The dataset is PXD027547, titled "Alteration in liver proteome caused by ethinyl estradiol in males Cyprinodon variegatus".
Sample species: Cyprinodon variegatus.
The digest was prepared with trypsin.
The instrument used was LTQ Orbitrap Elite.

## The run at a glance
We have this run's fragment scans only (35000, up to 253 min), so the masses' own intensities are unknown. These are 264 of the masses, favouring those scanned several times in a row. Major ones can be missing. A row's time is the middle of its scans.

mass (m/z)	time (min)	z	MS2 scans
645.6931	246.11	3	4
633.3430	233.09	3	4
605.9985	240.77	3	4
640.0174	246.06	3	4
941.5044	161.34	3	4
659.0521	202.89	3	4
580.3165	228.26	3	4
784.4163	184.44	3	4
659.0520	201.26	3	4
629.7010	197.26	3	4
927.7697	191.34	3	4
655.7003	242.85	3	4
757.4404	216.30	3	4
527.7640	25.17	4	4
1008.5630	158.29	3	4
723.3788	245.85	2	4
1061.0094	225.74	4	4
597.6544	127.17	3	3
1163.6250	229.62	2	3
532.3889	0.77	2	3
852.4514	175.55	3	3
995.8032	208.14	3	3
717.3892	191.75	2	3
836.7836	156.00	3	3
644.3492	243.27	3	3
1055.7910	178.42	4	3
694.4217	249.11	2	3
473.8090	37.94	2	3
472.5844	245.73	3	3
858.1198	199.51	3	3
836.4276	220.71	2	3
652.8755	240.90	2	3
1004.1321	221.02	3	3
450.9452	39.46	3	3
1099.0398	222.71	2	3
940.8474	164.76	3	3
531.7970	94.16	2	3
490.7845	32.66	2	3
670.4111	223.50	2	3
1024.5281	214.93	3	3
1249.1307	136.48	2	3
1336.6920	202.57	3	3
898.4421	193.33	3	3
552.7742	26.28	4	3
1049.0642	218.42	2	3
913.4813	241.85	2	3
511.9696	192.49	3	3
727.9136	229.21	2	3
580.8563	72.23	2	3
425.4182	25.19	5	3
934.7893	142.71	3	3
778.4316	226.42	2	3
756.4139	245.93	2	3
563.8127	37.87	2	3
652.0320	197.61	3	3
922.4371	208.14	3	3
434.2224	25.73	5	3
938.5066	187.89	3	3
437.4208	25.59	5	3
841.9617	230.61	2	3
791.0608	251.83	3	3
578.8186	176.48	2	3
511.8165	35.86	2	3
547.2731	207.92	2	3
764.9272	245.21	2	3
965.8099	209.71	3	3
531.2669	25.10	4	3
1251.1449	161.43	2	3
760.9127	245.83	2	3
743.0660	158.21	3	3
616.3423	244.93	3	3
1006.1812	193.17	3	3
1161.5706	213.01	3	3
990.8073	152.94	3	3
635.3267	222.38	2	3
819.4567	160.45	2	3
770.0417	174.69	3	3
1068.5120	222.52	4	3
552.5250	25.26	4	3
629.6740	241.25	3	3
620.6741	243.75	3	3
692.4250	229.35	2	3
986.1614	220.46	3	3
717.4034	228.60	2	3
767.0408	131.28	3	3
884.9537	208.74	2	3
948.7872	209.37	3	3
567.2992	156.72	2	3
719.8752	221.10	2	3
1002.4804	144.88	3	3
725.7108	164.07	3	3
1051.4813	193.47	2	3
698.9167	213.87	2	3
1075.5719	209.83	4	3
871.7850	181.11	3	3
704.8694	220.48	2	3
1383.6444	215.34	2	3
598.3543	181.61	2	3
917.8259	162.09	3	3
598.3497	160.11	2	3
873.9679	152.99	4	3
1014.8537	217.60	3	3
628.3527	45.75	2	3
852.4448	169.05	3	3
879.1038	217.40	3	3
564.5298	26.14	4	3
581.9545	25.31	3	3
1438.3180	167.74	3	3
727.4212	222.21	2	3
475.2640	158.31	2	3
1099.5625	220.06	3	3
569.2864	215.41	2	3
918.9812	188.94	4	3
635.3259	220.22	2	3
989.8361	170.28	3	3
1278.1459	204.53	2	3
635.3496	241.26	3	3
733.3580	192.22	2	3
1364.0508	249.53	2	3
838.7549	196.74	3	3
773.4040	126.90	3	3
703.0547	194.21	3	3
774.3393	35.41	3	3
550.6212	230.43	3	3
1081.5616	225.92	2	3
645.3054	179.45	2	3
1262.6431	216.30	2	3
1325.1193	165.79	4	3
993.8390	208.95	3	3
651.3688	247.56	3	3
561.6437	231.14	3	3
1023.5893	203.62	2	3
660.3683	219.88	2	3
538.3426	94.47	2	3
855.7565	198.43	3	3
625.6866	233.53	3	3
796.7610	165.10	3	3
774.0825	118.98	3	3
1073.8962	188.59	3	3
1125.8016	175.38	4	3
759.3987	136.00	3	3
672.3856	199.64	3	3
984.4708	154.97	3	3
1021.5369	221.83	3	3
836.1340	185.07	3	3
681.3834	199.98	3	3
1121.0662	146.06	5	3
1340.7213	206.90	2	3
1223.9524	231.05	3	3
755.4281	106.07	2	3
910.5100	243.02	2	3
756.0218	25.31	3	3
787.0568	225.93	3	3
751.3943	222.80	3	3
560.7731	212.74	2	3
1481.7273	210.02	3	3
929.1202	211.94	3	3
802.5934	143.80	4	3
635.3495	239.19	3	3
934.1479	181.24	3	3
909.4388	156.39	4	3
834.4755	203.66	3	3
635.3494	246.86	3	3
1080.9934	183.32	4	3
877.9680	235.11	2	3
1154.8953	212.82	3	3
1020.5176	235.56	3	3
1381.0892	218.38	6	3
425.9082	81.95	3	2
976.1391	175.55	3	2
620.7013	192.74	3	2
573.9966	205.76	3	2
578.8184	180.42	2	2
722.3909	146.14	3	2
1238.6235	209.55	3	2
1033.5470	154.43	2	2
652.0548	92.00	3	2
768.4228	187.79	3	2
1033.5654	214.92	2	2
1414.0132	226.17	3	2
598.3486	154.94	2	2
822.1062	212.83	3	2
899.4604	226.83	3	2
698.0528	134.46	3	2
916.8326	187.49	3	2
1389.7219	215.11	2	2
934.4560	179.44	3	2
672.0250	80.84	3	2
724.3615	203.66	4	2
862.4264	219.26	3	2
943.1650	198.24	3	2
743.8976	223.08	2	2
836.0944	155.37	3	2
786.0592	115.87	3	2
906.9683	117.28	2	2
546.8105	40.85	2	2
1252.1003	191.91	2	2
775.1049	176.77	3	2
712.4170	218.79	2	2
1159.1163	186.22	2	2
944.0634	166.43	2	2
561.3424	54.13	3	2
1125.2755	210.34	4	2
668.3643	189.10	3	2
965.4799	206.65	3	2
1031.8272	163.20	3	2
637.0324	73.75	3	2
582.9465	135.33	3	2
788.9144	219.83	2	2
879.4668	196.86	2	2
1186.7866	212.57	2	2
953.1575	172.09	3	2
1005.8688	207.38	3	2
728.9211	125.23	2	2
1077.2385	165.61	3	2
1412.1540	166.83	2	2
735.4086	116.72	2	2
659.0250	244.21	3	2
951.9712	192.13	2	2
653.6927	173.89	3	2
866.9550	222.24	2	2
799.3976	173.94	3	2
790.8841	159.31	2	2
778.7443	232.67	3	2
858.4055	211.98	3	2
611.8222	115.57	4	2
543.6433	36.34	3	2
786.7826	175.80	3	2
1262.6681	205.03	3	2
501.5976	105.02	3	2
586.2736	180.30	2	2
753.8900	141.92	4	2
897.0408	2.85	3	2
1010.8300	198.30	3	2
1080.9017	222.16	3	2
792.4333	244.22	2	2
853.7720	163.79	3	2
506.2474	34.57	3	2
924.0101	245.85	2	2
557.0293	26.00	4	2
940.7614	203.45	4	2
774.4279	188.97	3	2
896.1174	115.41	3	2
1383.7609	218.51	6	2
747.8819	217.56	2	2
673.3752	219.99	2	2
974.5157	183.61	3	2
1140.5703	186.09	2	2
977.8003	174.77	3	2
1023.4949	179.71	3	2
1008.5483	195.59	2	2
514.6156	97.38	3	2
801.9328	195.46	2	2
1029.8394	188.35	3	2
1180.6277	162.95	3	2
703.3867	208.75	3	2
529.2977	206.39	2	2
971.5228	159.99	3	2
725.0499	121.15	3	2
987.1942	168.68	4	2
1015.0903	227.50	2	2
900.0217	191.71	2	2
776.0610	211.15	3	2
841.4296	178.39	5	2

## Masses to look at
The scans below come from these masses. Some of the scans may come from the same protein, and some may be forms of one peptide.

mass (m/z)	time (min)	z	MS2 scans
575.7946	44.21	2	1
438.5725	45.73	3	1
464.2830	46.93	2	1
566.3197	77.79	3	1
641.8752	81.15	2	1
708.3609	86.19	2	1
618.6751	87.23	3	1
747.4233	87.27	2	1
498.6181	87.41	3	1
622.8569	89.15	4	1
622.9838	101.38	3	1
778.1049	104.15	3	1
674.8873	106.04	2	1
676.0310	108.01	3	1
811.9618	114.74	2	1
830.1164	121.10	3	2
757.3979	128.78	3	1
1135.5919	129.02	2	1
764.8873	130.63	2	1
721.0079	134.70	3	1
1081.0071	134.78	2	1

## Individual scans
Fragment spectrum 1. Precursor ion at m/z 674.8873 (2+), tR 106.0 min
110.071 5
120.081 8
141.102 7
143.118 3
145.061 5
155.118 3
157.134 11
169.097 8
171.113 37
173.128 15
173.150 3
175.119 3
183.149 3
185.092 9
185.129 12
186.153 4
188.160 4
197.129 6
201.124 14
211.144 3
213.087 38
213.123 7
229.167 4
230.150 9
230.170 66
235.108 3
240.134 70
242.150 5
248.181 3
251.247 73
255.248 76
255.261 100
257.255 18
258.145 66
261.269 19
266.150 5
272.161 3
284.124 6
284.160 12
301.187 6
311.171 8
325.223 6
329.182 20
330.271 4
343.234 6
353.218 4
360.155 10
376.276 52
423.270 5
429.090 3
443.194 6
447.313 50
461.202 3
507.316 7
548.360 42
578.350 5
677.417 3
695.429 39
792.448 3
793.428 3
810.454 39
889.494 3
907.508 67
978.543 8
ID: IGSLAPDFTAK[TMT6plex] - 99%
From: Peroxiredoxin-1 (A0A3Q2E4Z2)
Annotated peaks: b3-H2O 240.134, y6 907.508, intact tag 230.170, b3 258.145, y1 376.276, y2 447.313, y3 548.360, y5 810.454, y4 695.429, int(PD) 213.087, b2 171.113, int(GSLA) 329.182, int(SL-CO) 173.128, int(SL) 201.124, int(LA) 185.129, int(LA-CO) 157.134, int(PDF) 360.155, int(PD-CO) 185.092, a3 230.150, y7 978.543, int(AP) 169.097, immonium F 120.081, int(AP-CO) 141.102, int(APD) 284.124, int(GS) 145.061, b4-H2O 353.218, int(PDFT) 461.202, y5-H2O 792.448, y4-H2O 677.417, y5-NH3 793.428, a2 143.118, y6-H2O 889.494, int(SLA) 272.161

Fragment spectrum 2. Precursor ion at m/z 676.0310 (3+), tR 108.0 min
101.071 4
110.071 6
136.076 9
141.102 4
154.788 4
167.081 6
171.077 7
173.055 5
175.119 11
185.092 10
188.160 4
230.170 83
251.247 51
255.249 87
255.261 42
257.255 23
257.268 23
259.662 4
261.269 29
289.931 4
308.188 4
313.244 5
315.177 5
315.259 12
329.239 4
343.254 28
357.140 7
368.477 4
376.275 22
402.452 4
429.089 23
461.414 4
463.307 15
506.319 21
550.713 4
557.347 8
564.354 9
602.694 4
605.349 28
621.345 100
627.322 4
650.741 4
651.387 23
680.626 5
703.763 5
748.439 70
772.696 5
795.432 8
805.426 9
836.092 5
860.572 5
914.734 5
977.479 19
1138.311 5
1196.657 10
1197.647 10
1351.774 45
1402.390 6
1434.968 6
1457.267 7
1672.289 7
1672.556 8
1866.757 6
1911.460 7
ID: [TMT6plex]-IYDPSGDSTIPSTSK[TMT6plex] - 99%
From: Nucleolar protein 58 (A0A3Q2CV37)
Annotated peaks: b3 621.345, intact tag 230.170, y5 748.439, b1 343.254, y4 651.387, y1 376.275, b2 506.319, b7 977.479, y2 463.307, a1 315.259, immonium Y 136.076, y3 564.354, b5 805.426, int(DPSG) 357.140

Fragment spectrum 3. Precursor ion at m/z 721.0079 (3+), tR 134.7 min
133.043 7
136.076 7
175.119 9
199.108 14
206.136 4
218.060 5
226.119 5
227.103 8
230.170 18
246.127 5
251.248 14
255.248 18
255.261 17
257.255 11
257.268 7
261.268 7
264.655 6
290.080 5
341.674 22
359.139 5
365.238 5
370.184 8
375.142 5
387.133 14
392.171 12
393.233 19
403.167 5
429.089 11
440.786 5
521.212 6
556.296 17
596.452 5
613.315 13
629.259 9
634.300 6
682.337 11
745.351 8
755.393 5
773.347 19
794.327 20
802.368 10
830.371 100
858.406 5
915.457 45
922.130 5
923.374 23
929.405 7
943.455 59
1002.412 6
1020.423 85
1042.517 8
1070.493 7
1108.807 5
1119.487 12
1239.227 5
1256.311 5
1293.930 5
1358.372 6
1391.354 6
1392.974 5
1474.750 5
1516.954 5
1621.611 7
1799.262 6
ID: [TMT6plex]-YYGC[Carbamidomethyl]GLVVPEC[Carbamidomethyl]LEGC[Carbamidomethyl]R - 99%
From: Arsenite methyltransferase (A0A3Q2GNH6)
Annotated peaks: b5 830.371, y8 1020.423, b6 943.455, a6 915.457, y7 923.374, y6 794.327, b1 393.233, b4 773.347, intact tag 230.170, b2 556.296, int(PE-CO) 199.108, int(PEC[Carbamidomethyl]) 387.133, b3 613.315, y3 392.171, y9 1119.487, int(PEC[Carbamidomethyl]LE) 629.259, y1 175.119, a4 745.351, int(PE) 227.103, b7 1042.517, immonium Y 136.076, immonium C(cam) 133.043, y5 634.300, y8-H2O 1002.412, y4 521.212, a1 365.238, int(GC[Carbamidomethyl]) 218.060, y3-NH3 375.142, int(EC[Carbamidomethyl]) 290.080, int(EC[Carbamidomethyl]L) 403.167

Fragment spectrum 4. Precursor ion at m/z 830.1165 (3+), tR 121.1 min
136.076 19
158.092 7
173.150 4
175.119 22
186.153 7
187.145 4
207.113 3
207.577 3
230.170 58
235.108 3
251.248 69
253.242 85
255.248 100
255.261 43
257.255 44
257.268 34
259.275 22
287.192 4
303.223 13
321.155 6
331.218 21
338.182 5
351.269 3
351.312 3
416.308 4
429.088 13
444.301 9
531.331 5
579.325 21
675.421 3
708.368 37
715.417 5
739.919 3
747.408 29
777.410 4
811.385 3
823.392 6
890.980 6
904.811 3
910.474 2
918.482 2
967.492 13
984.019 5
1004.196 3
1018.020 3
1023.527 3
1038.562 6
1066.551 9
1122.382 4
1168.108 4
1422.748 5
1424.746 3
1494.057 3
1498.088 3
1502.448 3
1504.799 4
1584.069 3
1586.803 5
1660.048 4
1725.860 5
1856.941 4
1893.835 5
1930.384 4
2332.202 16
ID: [TMT6plex]-TISTDYGVLK[TMT6plex]EDEGIAYR - 99%
From: Peroxiredoxin-1 (A0A3Q2E4Z2)
Annotated peaks: intact tag 230.170, y6 708.368, b5 747.408, y1 175.119, b1 331.218, y5 579.325, immonium Y 136.076, a1 303.223, b7 967.492, b2 444.301, b8 1066.551, y1-NH3 158.092, a8 1038.562, y7 823.392, b12^2 890.980, y2-NH3 321.155, b14^2 984.019, int(LK[TMT6plex]ED) 715.417, y2 338.182, b3 531.331, y14 1856.941, a2 416.308, b6 910.474

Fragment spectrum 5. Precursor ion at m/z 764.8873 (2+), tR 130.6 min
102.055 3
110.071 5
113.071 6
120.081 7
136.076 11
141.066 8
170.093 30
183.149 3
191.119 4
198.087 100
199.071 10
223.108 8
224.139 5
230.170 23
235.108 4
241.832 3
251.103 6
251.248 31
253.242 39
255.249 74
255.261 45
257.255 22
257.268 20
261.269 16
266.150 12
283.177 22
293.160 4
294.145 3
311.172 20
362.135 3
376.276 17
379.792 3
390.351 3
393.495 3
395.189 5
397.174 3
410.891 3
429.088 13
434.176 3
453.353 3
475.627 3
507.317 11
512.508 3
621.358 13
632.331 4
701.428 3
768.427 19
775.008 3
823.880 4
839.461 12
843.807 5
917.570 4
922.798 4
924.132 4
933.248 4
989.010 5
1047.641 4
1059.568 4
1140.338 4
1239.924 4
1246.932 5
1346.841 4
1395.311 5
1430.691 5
ID: unidentified

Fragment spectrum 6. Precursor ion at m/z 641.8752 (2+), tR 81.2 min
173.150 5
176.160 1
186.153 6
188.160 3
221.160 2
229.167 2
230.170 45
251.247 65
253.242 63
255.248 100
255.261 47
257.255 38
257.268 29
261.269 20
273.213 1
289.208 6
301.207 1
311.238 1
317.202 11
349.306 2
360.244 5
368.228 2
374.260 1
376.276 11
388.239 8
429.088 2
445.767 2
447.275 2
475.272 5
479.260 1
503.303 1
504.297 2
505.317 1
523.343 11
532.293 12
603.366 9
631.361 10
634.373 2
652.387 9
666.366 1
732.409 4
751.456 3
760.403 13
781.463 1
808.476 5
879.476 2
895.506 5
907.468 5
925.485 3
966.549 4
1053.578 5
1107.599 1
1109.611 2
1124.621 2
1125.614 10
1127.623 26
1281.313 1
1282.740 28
ID: [TMT6plex]-SASGVEFK[TMT6plex] - 99%
From: Non-selective voltage-gated ion channel VDAC2 (A0A3Q2FYY3)
Annotated peaks: intact tag 230.170, p 1282.740, b6 760.403, b4 532.293, y2 523.343, y1 376.276, b1 317.202, b5 631.361, a5 603.366, y3 652.387, b2 388.239, a1 289.208, a2 360.244, b7 907.468, b3 475.272, y5 808.476, y6 895.506, a6 732.409, y7 966.549, y4 751.456, a7 879.476, a3 447.275, a4 504.297, y3-H2O 634.373

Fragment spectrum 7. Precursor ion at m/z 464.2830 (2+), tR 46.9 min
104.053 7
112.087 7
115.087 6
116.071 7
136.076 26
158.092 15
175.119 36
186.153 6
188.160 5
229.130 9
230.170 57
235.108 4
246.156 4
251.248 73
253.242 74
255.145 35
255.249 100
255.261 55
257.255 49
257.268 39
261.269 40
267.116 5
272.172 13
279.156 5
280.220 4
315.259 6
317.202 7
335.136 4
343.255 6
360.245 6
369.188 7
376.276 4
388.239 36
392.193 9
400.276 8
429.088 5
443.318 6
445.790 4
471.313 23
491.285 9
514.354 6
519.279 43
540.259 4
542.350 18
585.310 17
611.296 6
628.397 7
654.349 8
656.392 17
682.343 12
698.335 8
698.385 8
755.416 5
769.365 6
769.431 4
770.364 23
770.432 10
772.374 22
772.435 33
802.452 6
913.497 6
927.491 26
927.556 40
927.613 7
ID: [TMT6plex]-IGAANPR - 98%
From: Carbonic anhydrase (A0A3Q2EHU9)
Annotated peaks: intact tag 230.170, p 927.556, y1 175.119, y2-NH3 255.145, b3 471.313, b4 542.350, y6 585.310, b5 656.392, y1-NH3 158.092, y2 272.172, y4^2 229.130, b2 400.276, y3-NH3 369.188, immonium R-NH3 112.087, a5 628.397, b1 343.255, a1 315.259, a4 514.354, a3 443.318

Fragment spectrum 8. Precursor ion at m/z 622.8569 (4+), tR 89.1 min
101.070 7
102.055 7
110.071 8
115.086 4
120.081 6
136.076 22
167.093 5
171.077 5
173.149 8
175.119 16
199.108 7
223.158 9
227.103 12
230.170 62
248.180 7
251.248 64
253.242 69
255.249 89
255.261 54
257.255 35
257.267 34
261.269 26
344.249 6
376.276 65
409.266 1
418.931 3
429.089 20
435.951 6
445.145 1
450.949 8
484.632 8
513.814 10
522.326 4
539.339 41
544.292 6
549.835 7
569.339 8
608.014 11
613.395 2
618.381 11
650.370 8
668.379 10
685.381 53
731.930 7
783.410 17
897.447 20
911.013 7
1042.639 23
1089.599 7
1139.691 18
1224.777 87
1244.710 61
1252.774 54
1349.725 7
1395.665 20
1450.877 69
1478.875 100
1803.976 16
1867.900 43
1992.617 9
ID: [TMT6plex]-RSPDK[TMT6plex]PLPELNDEYK[TMT6plex] - 99%
From: Small RNA binding exonuclease protection factor La (A0A3Q2EHP2)
Annotated peaks: b9 1478.875, a7 1224.777, a9 1450.877, y1 376.276, intact tag 230.170, p^2 1244.710, b7 1252.774, b4 685.381, y2 539.339, b5 1042.639, immonium Y 136.076, y5 897.447, b6 1139.691, y4 783.410, b12-NH3 1803.976, b7-NH3^2 618.381, y3 668.379, b11^3 569.339, y3-H2O 650.370, b12^2 911.013, y9 1349.725, immonium E 102.055

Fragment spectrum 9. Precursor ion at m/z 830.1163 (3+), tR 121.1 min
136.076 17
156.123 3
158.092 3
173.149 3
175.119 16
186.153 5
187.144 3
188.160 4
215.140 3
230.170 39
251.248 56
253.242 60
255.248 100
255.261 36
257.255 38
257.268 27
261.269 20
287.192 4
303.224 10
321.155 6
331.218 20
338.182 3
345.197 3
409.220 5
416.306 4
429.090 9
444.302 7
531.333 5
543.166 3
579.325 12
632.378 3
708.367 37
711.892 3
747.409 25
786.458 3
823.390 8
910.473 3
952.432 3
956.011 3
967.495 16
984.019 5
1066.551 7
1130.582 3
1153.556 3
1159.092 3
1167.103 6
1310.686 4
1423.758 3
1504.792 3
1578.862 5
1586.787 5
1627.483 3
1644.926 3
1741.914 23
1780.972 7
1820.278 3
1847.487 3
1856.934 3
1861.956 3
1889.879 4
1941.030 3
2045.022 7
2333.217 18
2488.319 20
The same precursor as scan 4 and at about the same time. The peaks in common include that scan's b8, b14^2, y1, y2, y5, y6, y7 and y14.
ID: [TMT6plex]-TISTDYGVLK[TMT6plex]EDEGIAYR - 99%
From: Peroxiredoxin-1 (A0A3Q2E4Z2)
Annotated peaks: intact tag 230.170, y6 708.367, b5 747.409, y13 1741.914, p 2488.319, b1 331.218, immonium Y 136.076, b7 967.495, y1 175.119, y5 579.325, a1 303.224, y7 823.390, b12 1780.972, b2 444.302, b8 1066.551, y16 2045.022, y2-NH3 321.155, b14^2 984.019, b3 531.333, y12 1578.862, y3 409.220, a2 416.306, y10^2 711.892, y8 952.432, y1-NH3 158.092, y2 338.182, b6 910.473, b4 632.378, y14 1856.934

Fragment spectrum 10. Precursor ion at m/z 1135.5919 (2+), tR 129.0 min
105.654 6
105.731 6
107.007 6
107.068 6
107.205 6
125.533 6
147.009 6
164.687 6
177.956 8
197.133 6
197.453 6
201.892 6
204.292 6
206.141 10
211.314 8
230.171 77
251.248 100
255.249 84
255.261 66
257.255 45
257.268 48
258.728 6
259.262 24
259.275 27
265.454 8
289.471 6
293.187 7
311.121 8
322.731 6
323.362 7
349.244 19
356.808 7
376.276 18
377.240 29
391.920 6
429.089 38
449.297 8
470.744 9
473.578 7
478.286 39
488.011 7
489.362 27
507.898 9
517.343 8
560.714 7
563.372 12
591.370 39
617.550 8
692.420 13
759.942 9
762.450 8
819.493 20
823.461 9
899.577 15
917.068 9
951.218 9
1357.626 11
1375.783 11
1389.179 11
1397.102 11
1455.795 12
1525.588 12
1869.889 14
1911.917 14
ID: [TMT6plex]-FTITAGSGEGADDC[Carbamidomethyl]AVLK[TMT6plex] - 90%
From: Protein NATD1 (A0A3Q2G7Z1)
Annotated peaks: intact tag 230.171, b3 591.370, b2 478.286, b1 377.240, y2 489.362, y5 819.493, a1 349.244, y1 376.276, b4 692.420, a3 563.372

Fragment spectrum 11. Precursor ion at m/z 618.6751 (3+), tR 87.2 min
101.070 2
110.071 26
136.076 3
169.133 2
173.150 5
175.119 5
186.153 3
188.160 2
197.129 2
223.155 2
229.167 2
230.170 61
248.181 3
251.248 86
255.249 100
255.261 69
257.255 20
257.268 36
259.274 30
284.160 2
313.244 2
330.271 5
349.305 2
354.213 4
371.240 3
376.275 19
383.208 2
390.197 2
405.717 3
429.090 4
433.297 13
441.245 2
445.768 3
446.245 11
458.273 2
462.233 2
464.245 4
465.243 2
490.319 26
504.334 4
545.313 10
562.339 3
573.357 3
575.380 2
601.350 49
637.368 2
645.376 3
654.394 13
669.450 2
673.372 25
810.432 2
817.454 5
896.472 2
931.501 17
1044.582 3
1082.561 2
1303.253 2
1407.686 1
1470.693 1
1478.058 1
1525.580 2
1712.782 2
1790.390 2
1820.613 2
ID: [TMT6plex]-TDVQHINYPVSPVR - 99%
From: C-type lectin domain family 4 member A-like (A0A3Q2GC08)
Annotated peaks: intact tag 230.170, immonium H 110.071, b4 673.372, y8 931.501, y6 654.394, b2 446.245, b3 545.313, y1 175.119, y7 817.454, y3-NH3 354.213, immonium Y 136.076, a4 645.376, b5^2 405.717, y3 371.240, y9 1044.582, immonium Q 101.070, y6-NH3 637.368, b5 810.432, y4-NH3 441.245, y4 458.273

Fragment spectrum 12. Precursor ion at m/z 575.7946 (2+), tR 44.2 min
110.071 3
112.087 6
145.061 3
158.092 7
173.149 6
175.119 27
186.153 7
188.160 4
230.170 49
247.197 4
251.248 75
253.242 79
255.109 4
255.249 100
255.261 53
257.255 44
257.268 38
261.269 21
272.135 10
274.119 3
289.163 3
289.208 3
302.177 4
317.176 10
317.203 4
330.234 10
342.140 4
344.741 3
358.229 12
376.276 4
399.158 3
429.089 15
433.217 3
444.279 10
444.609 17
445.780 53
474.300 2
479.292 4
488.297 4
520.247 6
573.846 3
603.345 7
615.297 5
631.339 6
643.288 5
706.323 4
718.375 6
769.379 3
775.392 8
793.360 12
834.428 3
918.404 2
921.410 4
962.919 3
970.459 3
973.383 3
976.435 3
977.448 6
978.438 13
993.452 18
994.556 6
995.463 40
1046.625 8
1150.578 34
ID: [TMT6plex]-QSWSGSNR - 90%
From: C-type lectin domain family 4 member A-like (A0A3Q2GC08)
Annotated peaks: intact tag 230.170, p 1150.578, y1 175.119, b1 358.229, y7 793.360, y2-NH3 272.135, a1 330.234, b5 775.392, y1-NH3 158.092, a3 603.345, b4 718.375, immonium R-NH3 112.087, b3 631.339, y5 520.247, y6 706.323, y4 433.217, y2 289.163

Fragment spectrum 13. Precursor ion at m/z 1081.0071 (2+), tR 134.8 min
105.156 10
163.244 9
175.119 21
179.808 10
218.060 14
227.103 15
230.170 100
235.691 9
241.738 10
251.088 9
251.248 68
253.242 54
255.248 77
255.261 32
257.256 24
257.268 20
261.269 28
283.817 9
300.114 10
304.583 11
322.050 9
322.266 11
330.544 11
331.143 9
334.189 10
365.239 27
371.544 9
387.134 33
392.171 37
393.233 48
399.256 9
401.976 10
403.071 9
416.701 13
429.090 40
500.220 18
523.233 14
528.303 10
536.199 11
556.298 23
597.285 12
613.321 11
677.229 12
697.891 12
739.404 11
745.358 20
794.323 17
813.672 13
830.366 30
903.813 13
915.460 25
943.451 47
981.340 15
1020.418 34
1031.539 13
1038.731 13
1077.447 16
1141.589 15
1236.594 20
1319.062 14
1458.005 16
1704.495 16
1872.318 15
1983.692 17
Same neutral mass as scan 3, at another charge and at about the same time. The peaks in common include that scan's b2, b3, b5, b6, y1, y3, y6 and y8.
ID: [TMT6plex]-YYGC[Carbamidomethyl]GLVVPEC[Carbamidomethyl]LEGC[Carbamidomethyl]R - 99%
From: Arsenite methyltransferase (A0A3Q2GNH6)
Annotated peaks: intact tag 230.170, b1 393.233, b6 943.451, y3 392.171, y8 1020.418, int(PEC[Carbamidomethyl]) 387.134, b5 830.366, a1 365.239, a6 915.460, b2 556.298, y1 175.119, int(PEC[Carbamidomethyl]L) 500.220, y6 794.323, b8 1141.589, b3 613.321, a2 528.303, int(C[Carbamidomethyl]GL) 331.143

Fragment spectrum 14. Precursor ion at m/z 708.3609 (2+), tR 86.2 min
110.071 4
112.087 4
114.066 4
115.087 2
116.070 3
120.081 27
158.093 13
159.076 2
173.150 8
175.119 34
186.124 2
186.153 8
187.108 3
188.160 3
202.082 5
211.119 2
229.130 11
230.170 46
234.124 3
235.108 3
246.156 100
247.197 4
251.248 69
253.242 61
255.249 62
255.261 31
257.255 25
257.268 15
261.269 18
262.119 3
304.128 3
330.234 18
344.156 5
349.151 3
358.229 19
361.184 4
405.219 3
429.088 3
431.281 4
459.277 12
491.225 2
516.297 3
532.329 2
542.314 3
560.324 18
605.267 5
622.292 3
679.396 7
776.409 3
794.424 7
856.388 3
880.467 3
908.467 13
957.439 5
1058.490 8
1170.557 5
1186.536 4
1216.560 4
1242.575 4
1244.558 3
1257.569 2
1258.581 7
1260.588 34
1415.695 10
ID: [TMT6plex]-QTTFSNFDAR - 99%
From: Carbonic anhydrase (A0A3Q2EHU9)
Annotated peaks: y2 246.156, intact tag 230.170, y1 175.119, immonium F 120.081, b1 358.229, a1 330.234, b3 560.324, b6 908.467, y1-NH3 158.093, b2 459.277, y2-NH3 229.130, y9 1058.490, b5 794.424, b8 1170.557, y8 957.439, int(SN) 202.082, y3-NH3 344.156, y5-NH3 605.267, immonium R-NH3 112.087, y3 361.184, a2 431.281, b3-H2O 542.314, int(FS) 235.108, a6 880.467, int(FSN) 349.151, y5 622.292, y7 856.388, int(NF-CO) 234.124, b5-H2O 776.409, int(NF) 262.119, a3 532.329, y4-NH3 491.225

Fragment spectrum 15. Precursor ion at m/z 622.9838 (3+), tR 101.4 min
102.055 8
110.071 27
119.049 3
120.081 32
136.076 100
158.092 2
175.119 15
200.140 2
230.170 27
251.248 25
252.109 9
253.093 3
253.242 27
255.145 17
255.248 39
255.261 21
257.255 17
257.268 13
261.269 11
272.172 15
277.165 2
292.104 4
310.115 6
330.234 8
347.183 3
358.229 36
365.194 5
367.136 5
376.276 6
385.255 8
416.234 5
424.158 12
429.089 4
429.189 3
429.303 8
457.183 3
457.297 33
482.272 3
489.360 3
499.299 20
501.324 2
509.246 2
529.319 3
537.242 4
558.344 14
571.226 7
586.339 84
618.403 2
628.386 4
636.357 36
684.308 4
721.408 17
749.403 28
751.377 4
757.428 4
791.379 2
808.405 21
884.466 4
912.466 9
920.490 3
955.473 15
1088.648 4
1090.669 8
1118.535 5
ID: [TMT6plex]-QVEYYFGDHNLPR - 99%
From: Small RNA binding exonuclease protection factor La (A0A3Q2EHP2)
Annotated peaks: immonium Y 136.076, b3 586.339, y5 636.357, b1 358.229, b2 457.297, immonium F 120.081, b4 749.403, immonium H 110.071, intact tag 230.170, y7 808.405, y4 499.299, y2-NH3 255.145, a4 721.408, y2 272.172, y8 955.473, y1 175.119, a3 558.344, int(GDHN) 424.158, b5 912.466, int(HN) 252.109, a1 330.234, immonium E 102.055, y3 385.255, a2 429.303, int(GDH) 310.115, int(HNL) 365.194, int(DHN) 367.136, y9 1118.535, a5 884.466, y6 751.377, y4-NH3 482.272, int(DH) 253.093, int(FGDH) 457.183, y7-NH3 791.379, y1-NH3 158.092

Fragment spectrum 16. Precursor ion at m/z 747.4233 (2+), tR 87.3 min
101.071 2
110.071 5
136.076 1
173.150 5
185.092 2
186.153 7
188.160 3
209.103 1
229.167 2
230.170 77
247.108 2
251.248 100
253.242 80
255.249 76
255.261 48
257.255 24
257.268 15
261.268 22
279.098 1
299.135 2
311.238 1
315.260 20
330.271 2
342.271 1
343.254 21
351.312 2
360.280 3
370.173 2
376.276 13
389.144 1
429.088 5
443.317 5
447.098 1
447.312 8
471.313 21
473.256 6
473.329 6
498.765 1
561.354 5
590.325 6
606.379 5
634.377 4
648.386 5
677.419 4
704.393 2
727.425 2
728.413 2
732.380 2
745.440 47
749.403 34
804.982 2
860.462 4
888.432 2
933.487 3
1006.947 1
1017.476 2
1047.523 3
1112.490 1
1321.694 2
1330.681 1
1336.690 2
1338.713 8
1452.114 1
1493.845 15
ID: [TMT6plex]-LQYDPSNAK[TMT6plex] - 99%
From: Carbonic anhydrase (A0A3Q2EHU9)
Annotated peaks: intact tag 230.170, y5 745.440, b4 749.403, b2 471.313, b1 343.254, a1 315.260, p 1493.845, y1 376.276, y2 447.312, a2 443.317, a3 606.379, y3 561.354, y4 648.386, b3 634.377, y6 860.462, b7 1047.523, b6 933.487, y5-H2O 727.425, int(PSNA) 370.173, y5-NH3 728.413, int(PSN) 299.135, b4-NH3 732.380, immonium Q 101.071, immonium Y 136.076

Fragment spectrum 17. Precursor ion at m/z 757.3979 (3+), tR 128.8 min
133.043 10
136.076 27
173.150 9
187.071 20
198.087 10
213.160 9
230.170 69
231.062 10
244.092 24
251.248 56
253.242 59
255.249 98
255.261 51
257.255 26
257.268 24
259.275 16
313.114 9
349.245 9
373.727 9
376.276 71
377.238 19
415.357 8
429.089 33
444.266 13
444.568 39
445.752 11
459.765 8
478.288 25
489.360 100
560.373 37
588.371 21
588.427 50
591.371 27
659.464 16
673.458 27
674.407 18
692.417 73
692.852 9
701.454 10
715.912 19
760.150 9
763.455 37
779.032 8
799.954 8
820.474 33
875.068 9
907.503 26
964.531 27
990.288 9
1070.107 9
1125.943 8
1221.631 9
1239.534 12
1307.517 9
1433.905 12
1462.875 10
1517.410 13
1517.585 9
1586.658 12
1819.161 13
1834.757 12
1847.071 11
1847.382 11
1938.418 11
Same neutral mass as scan 10, at another charge and at about the same time. Recurring here: that scan's b1, b2, b3, b4, y1 and y2.
ID: [TMT6plex]-FTITAGSGEGADDC[Carbamidomethyl]AVLK[TMT6plex] - 99%
From: Protein NATD1 (A0A3Q2G7Z1)
Annotated peaks: y2 489.360, b4 692.417, y1 376.276, intact tag 230.170, y3 588.427, b5 763.455, b6 820.474, b3 591.371, b8 964.531, b7 907.503, b2 478.288, int(GEG) 244.092, b1 377.238, b4-H2O 674.407, y4 659.464, immonium C(cam) 133.043, a1 349.245, b11 1221.631

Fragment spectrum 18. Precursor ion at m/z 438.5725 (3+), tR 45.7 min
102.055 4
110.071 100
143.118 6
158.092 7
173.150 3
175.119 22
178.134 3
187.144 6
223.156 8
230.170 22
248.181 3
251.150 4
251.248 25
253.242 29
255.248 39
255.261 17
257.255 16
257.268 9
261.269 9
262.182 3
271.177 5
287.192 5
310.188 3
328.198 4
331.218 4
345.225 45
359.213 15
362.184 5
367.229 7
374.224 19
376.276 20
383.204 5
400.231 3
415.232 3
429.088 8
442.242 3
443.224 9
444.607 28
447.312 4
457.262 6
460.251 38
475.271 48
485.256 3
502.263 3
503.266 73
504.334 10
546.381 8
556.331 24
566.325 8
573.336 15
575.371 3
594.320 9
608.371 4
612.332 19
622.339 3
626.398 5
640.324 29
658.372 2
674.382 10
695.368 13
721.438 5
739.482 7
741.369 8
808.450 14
ID: [TMT6plex]-GSEHTIN[Deamidated]GIR - 99%
From: Carbonic anhydrase (A0A3Q2EHU9)
Annotated peaks: immonium H 110.071, b3 503.266, a3 475.271, y3 345.225, y4 460.251, b4 640.324, intact tag 230.170, y1 175.119, a4 612.332, b2 374.224, y5 573.336, y6 674.382, y4-NH3 443.224, b5 741.369, y1-NH3 158.092, b1 287.192, b5-H2O^2 362.184, y2-NH3 271.177, immonium E 102.055, y3-NH3 328.198, b3-H2O 485.256, y4-H2O 442.242

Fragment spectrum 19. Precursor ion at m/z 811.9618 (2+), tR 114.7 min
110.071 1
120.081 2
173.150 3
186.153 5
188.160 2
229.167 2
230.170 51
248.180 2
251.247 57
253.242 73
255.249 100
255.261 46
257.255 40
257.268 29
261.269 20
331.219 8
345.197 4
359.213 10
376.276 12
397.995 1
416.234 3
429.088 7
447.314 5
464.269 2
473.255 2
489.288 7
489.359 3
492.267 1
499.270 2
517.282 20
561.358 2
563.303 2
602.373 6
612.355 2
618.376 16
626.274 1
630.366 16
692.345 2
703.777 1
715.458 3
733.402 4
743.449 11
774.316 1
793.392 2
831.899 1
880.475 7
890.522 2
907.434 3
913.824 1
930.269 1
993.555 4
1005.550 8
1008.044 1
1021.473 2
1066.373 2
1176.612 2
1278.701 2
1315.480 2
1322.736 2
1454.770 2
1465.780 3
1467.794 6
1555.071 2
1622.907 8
ID: [TMT6plex]-EGTLLFDGNAK[TMT6plex] - 99%
From: Small RNA binding exonuclease protection factor La (A0A3Q2EHP2)
Annotated peaks: intact tag 230.170, b3 517.282, b4 630.366, y4 618.376, y1 376.276, b5 743.449, b1 359.213, b7 1005.550, a1 331.219, p 1622.907, y6 880.475, a3 489.288, a4 602.373, y2 447.314, y7 993.555, y5 733.402, b2 416.234, a5 715.458, b6 890.522, immonium F 120.081, b3-H2O 499.270, y3 561.358, b9 1176.612, b4-H2O 612.355

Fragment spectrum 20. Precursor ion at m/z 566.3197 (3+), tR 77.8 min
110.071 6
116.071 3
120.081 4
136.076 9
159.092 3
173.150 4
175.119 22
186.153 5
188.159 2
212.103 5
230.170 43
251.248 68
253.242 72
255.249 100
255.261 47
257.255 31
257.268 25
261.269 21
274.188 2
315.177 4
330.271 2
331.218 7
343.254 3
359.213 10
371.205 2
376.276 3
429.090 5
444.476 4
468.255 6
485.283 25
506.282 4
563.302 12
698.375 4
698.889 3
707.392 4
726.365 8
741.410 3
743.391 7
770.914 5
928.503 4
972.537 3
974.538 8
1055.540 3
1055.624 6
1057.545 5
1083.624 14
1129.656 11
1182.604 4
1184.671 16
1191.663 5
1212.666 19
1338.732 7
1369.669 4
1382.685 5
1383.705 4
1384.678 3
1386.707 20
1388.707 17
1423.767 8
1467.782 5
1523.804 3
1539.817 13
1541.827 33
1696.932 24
ID: [TMT6plex]-EFGYK[TMT6plex]EPNVR - 99%
From: Arsenite methyltransferase (A0A3Q2GNH6)
Annotated peaks: intact tag 230.170, y4 485.283, p 1696.932, y1 175.119, b6 1212.666, a6 1184.671, b5 1083.624, b3 563.302, b1 359.213, immonium Y 136.076, b4 726.365, b8 1423.767, y9 1338.732, a1 331.218, y4-NH3 468.255, a5 1055.624, y8 1191.663, a4 698.375, immonium F 120.081, b2 506.282, y2 274.188, y3-NH3 371.205

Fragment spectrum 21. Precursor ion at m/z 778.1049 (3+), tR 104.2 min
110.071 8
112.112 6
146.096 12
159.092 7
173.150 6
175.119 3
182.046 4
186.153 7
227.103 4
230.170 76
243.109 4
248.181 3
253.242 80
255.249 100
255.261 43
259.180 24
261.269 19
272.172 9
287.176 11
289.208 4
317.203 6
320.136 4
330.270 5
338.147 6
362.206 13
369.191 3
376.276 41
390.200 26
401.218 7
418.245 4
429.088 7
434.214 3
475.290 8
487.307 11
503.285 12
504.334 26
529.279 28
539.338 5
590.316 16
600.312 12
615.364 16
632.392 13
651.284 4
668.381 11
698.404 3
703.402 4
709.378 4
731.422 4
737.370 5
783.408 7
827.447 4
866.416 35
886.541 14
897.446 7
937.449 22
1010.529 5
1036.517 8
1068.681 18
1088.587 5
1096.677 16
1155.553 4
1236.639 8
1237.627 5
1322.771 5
Compared with scan 8, the neutral mass is about 156.11 Da lighter. Recurring here: that scan's y1, y2, y3, y4 and y5. Shifted by that mass: scan 8's b4 to 529.279 (b3 here), b5 to 886.541 (b4 here), b7 to 1096.677 (b6 here), b9 to 1322.771 (b8 here).
ID: [TMT6plex]-SPDK[TMT6plex]PLPELNDEYK[TMT6plex] - 99%
From: Small RNA binding exonuclease protection factor La (A0A3Q2EHP2)
Annotated peaks: intact tag 230.170, y1 376.276, b3 529.279, a6 1068.681, b6 1096.677, b4 886.541, y3 668.381, y8 1236.639, y4 783.408, y5 897.446, b1 317.203, y2 539.338, y6 1010.529, b8 1322.771, a1 289.208

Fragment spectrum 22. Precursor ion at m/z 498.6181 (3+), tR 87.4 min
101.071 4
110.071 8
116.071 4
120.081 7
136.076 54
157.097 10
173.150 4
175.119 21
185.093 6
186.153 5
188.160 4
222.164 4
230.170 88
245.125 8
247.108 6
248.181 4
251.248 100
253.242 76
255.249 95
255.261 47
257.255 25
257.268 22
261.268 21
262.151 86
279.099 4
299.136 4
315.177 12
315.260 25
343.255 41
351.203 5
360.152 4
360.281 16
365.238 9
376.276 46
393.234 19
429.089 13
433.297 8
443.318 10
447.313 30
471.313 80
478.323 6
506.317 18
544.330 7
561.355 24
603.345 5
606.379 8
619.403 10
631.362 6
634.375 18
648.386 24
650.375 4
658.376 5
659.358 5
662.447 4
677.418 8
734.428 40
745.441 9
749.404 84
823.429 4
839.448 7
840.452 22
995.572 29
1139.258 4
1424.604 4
Same neutral mass as scan 16, in a different charge state and at about the same time. Recurring here: that scan's b2, b3, b4, y1, y2, y3, y4 and y5.
ID: [TMT6plex]-LQYDPSNAK[TMT6plex] - 99%
From: Carbonic anhydrase (A0A3Q2EHU9)
Annotated peaks: intact tag 230.170, b4 749.404, b2 471.313, immonium Y 136.076, y1 376.276, b1 343.255, y2 447.313, a1 315.260, y4 648.386, y3 561.355, b3 634.375, a2 443.318, y5 745.441, a3 606.379, y3-NH3 544.330, y4-NH3 631.362, int(PSN) 299.136, immonium Q 101.071

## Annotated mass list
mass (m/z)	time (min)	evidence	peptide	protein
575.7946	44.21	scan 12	[TMT6plex]-QSWSGSNR	C-type lectin domain family 4 member A-like (A0A3Q2GC08)
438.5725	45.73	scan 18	[TMT6plex]-GSEHTIN[Deamidated]GIR	Carbonic anhydrase (A0A3Q2EHU9)
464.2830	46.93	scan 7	[TMT6plex]-IGAANPR	Carbonic anhydrase (A0A3Q2EHU9)
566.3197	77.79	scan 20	[TMT6plex]-EFGYK[TMT6plex]EPNVR	Arsenite methyltransferase (A0A3Q2GNH6)
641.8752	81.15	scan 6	[TMT6plex]-SASGVEFK[TMT6plex]	Non-selective voltage-gated ion channel VDAC2 (A0A3Q2FYY3)
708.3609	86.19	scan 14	[TMT6plex]-QTTFSNFDAR	Carbonic anhydrase (A0A3Q2EHU9)
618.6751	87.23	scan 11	[TMT6plex]-TDVQHINYPVSPVR	C-type lectin domain family 4 member A-like (A0A3Q2GC08)
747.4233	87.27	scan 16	[TMT6plex]-LQYDPSNAK[TMT6plex]	Carbonic anhydrase (A0A3Q2EHU9)
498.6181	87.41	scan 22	[TMT6plex]-LQYDPSNAK[TMT6plex]	Carbonic anhydrase (A0A3Q2EHU9)
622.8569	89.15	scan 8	[TMT6plex]-RSPDK[TMT6plex]PLPELNDEYK[TMT6plex]	Small RNA binding exonuclease protection factor La (A0A3Q2EHP2)
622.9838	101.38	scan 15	[TMT6plex]-QVEYYFGDHNLPR	Small RNA binding exonuclease protection factor La (A0A3Q2EHP2)
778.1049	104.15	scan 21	[TMT6plex]-SPDK[TMT6plex]PLPELNDEYK[TMT6plex]	Small RNA binding exonuclease protection factor La (A0A3Q2EHP2)
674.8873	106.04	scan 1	IGSLAPDFTAK[TMT6plex]	Peroxiredoxin-1 (A0A3Q2E4Z2)
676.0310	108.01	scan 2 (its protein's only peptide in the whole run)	[TMT6plex]-IYDPSGDSTIPSTSK[TMT6plex]	Nucleolar protein 58 (A0A3Q2CV37) (rests on one peptide)
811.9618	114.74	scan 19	[TMT6plex]-EGTLLFDGNAK[TMT6plex]	Small RNA binding exonuclease protection factor La (A0A3Q2EHP2)
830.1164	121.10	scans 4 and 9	[TMT6plex]-TISTDYGVLK[TMT6plex]EDEGIAYR	Peroxiredoxin-1 (A0A3Q2E4Z2)
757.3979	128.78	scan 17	[TMT6plex]-FTITAGSGEGADDC[Carbamidomethyl]AVLK[TMT6plex]	Protein NATD1 (A0A3Q2G7Z1)
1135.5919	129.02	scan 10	[TMT6plex]-FTITAGSGEGADDC[Carbamidomethyl]AVLK[TMT6plex]	Protein NATD1 (A0A3Q2G7Z1)
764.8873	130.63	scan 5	not assigned	-
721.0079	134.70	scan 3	[TMT6plex]-YYGC[Carbamidomethyl]GLVVPEC[Carbamidomethyl]LEGC[Carbamidomethyl]R	Arsenite methyltransferase (A0A3Q2GNH6)
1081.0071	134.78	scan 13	[TMT6plex]-YYGC[Carbamidomethyl]GLVVPEC[Carbamidomethyl]LEGC[Carbamidomethyl]R	Arsenite methyltransferase (A0A3Q2GNH6)

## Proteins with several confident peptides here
- Scans 1, 4 and 9: 2 peptides of Peroxiredoxin-1 (A0A3Q2E4Z2). These scans cover residues 8-18 and 111-128 of its 198 residues.
- Scans 3, 13 and 20: 2 peptides of Arsenite methyltransferase (A0A3Q2GNH6). These scans cover residues 62-77 and 125-134 of its 355 residues.
- Scans 7, 14, 16, 18 and 22: 4 peptides of Carbonic anhydrase (A0A3Q2EHU9). These scans cover residues 49-57, 104-113, 149-155 and 172-181 of its 260 residues.
- Scans 8, 15, 19 and 21: 4 peptides of Small RNA binding exonuclease protection factor La (A0A3Q2EHP2). These scans cover residues 18-30, 89-103 and 269-279 of its 400 residues.
- Scans 11 and 12: 2 peptides of C-type lectin domain family 4 member A-like (A0A3Q2GC08). These scans cover residues 29-42 and 193-200 of its 311 residues.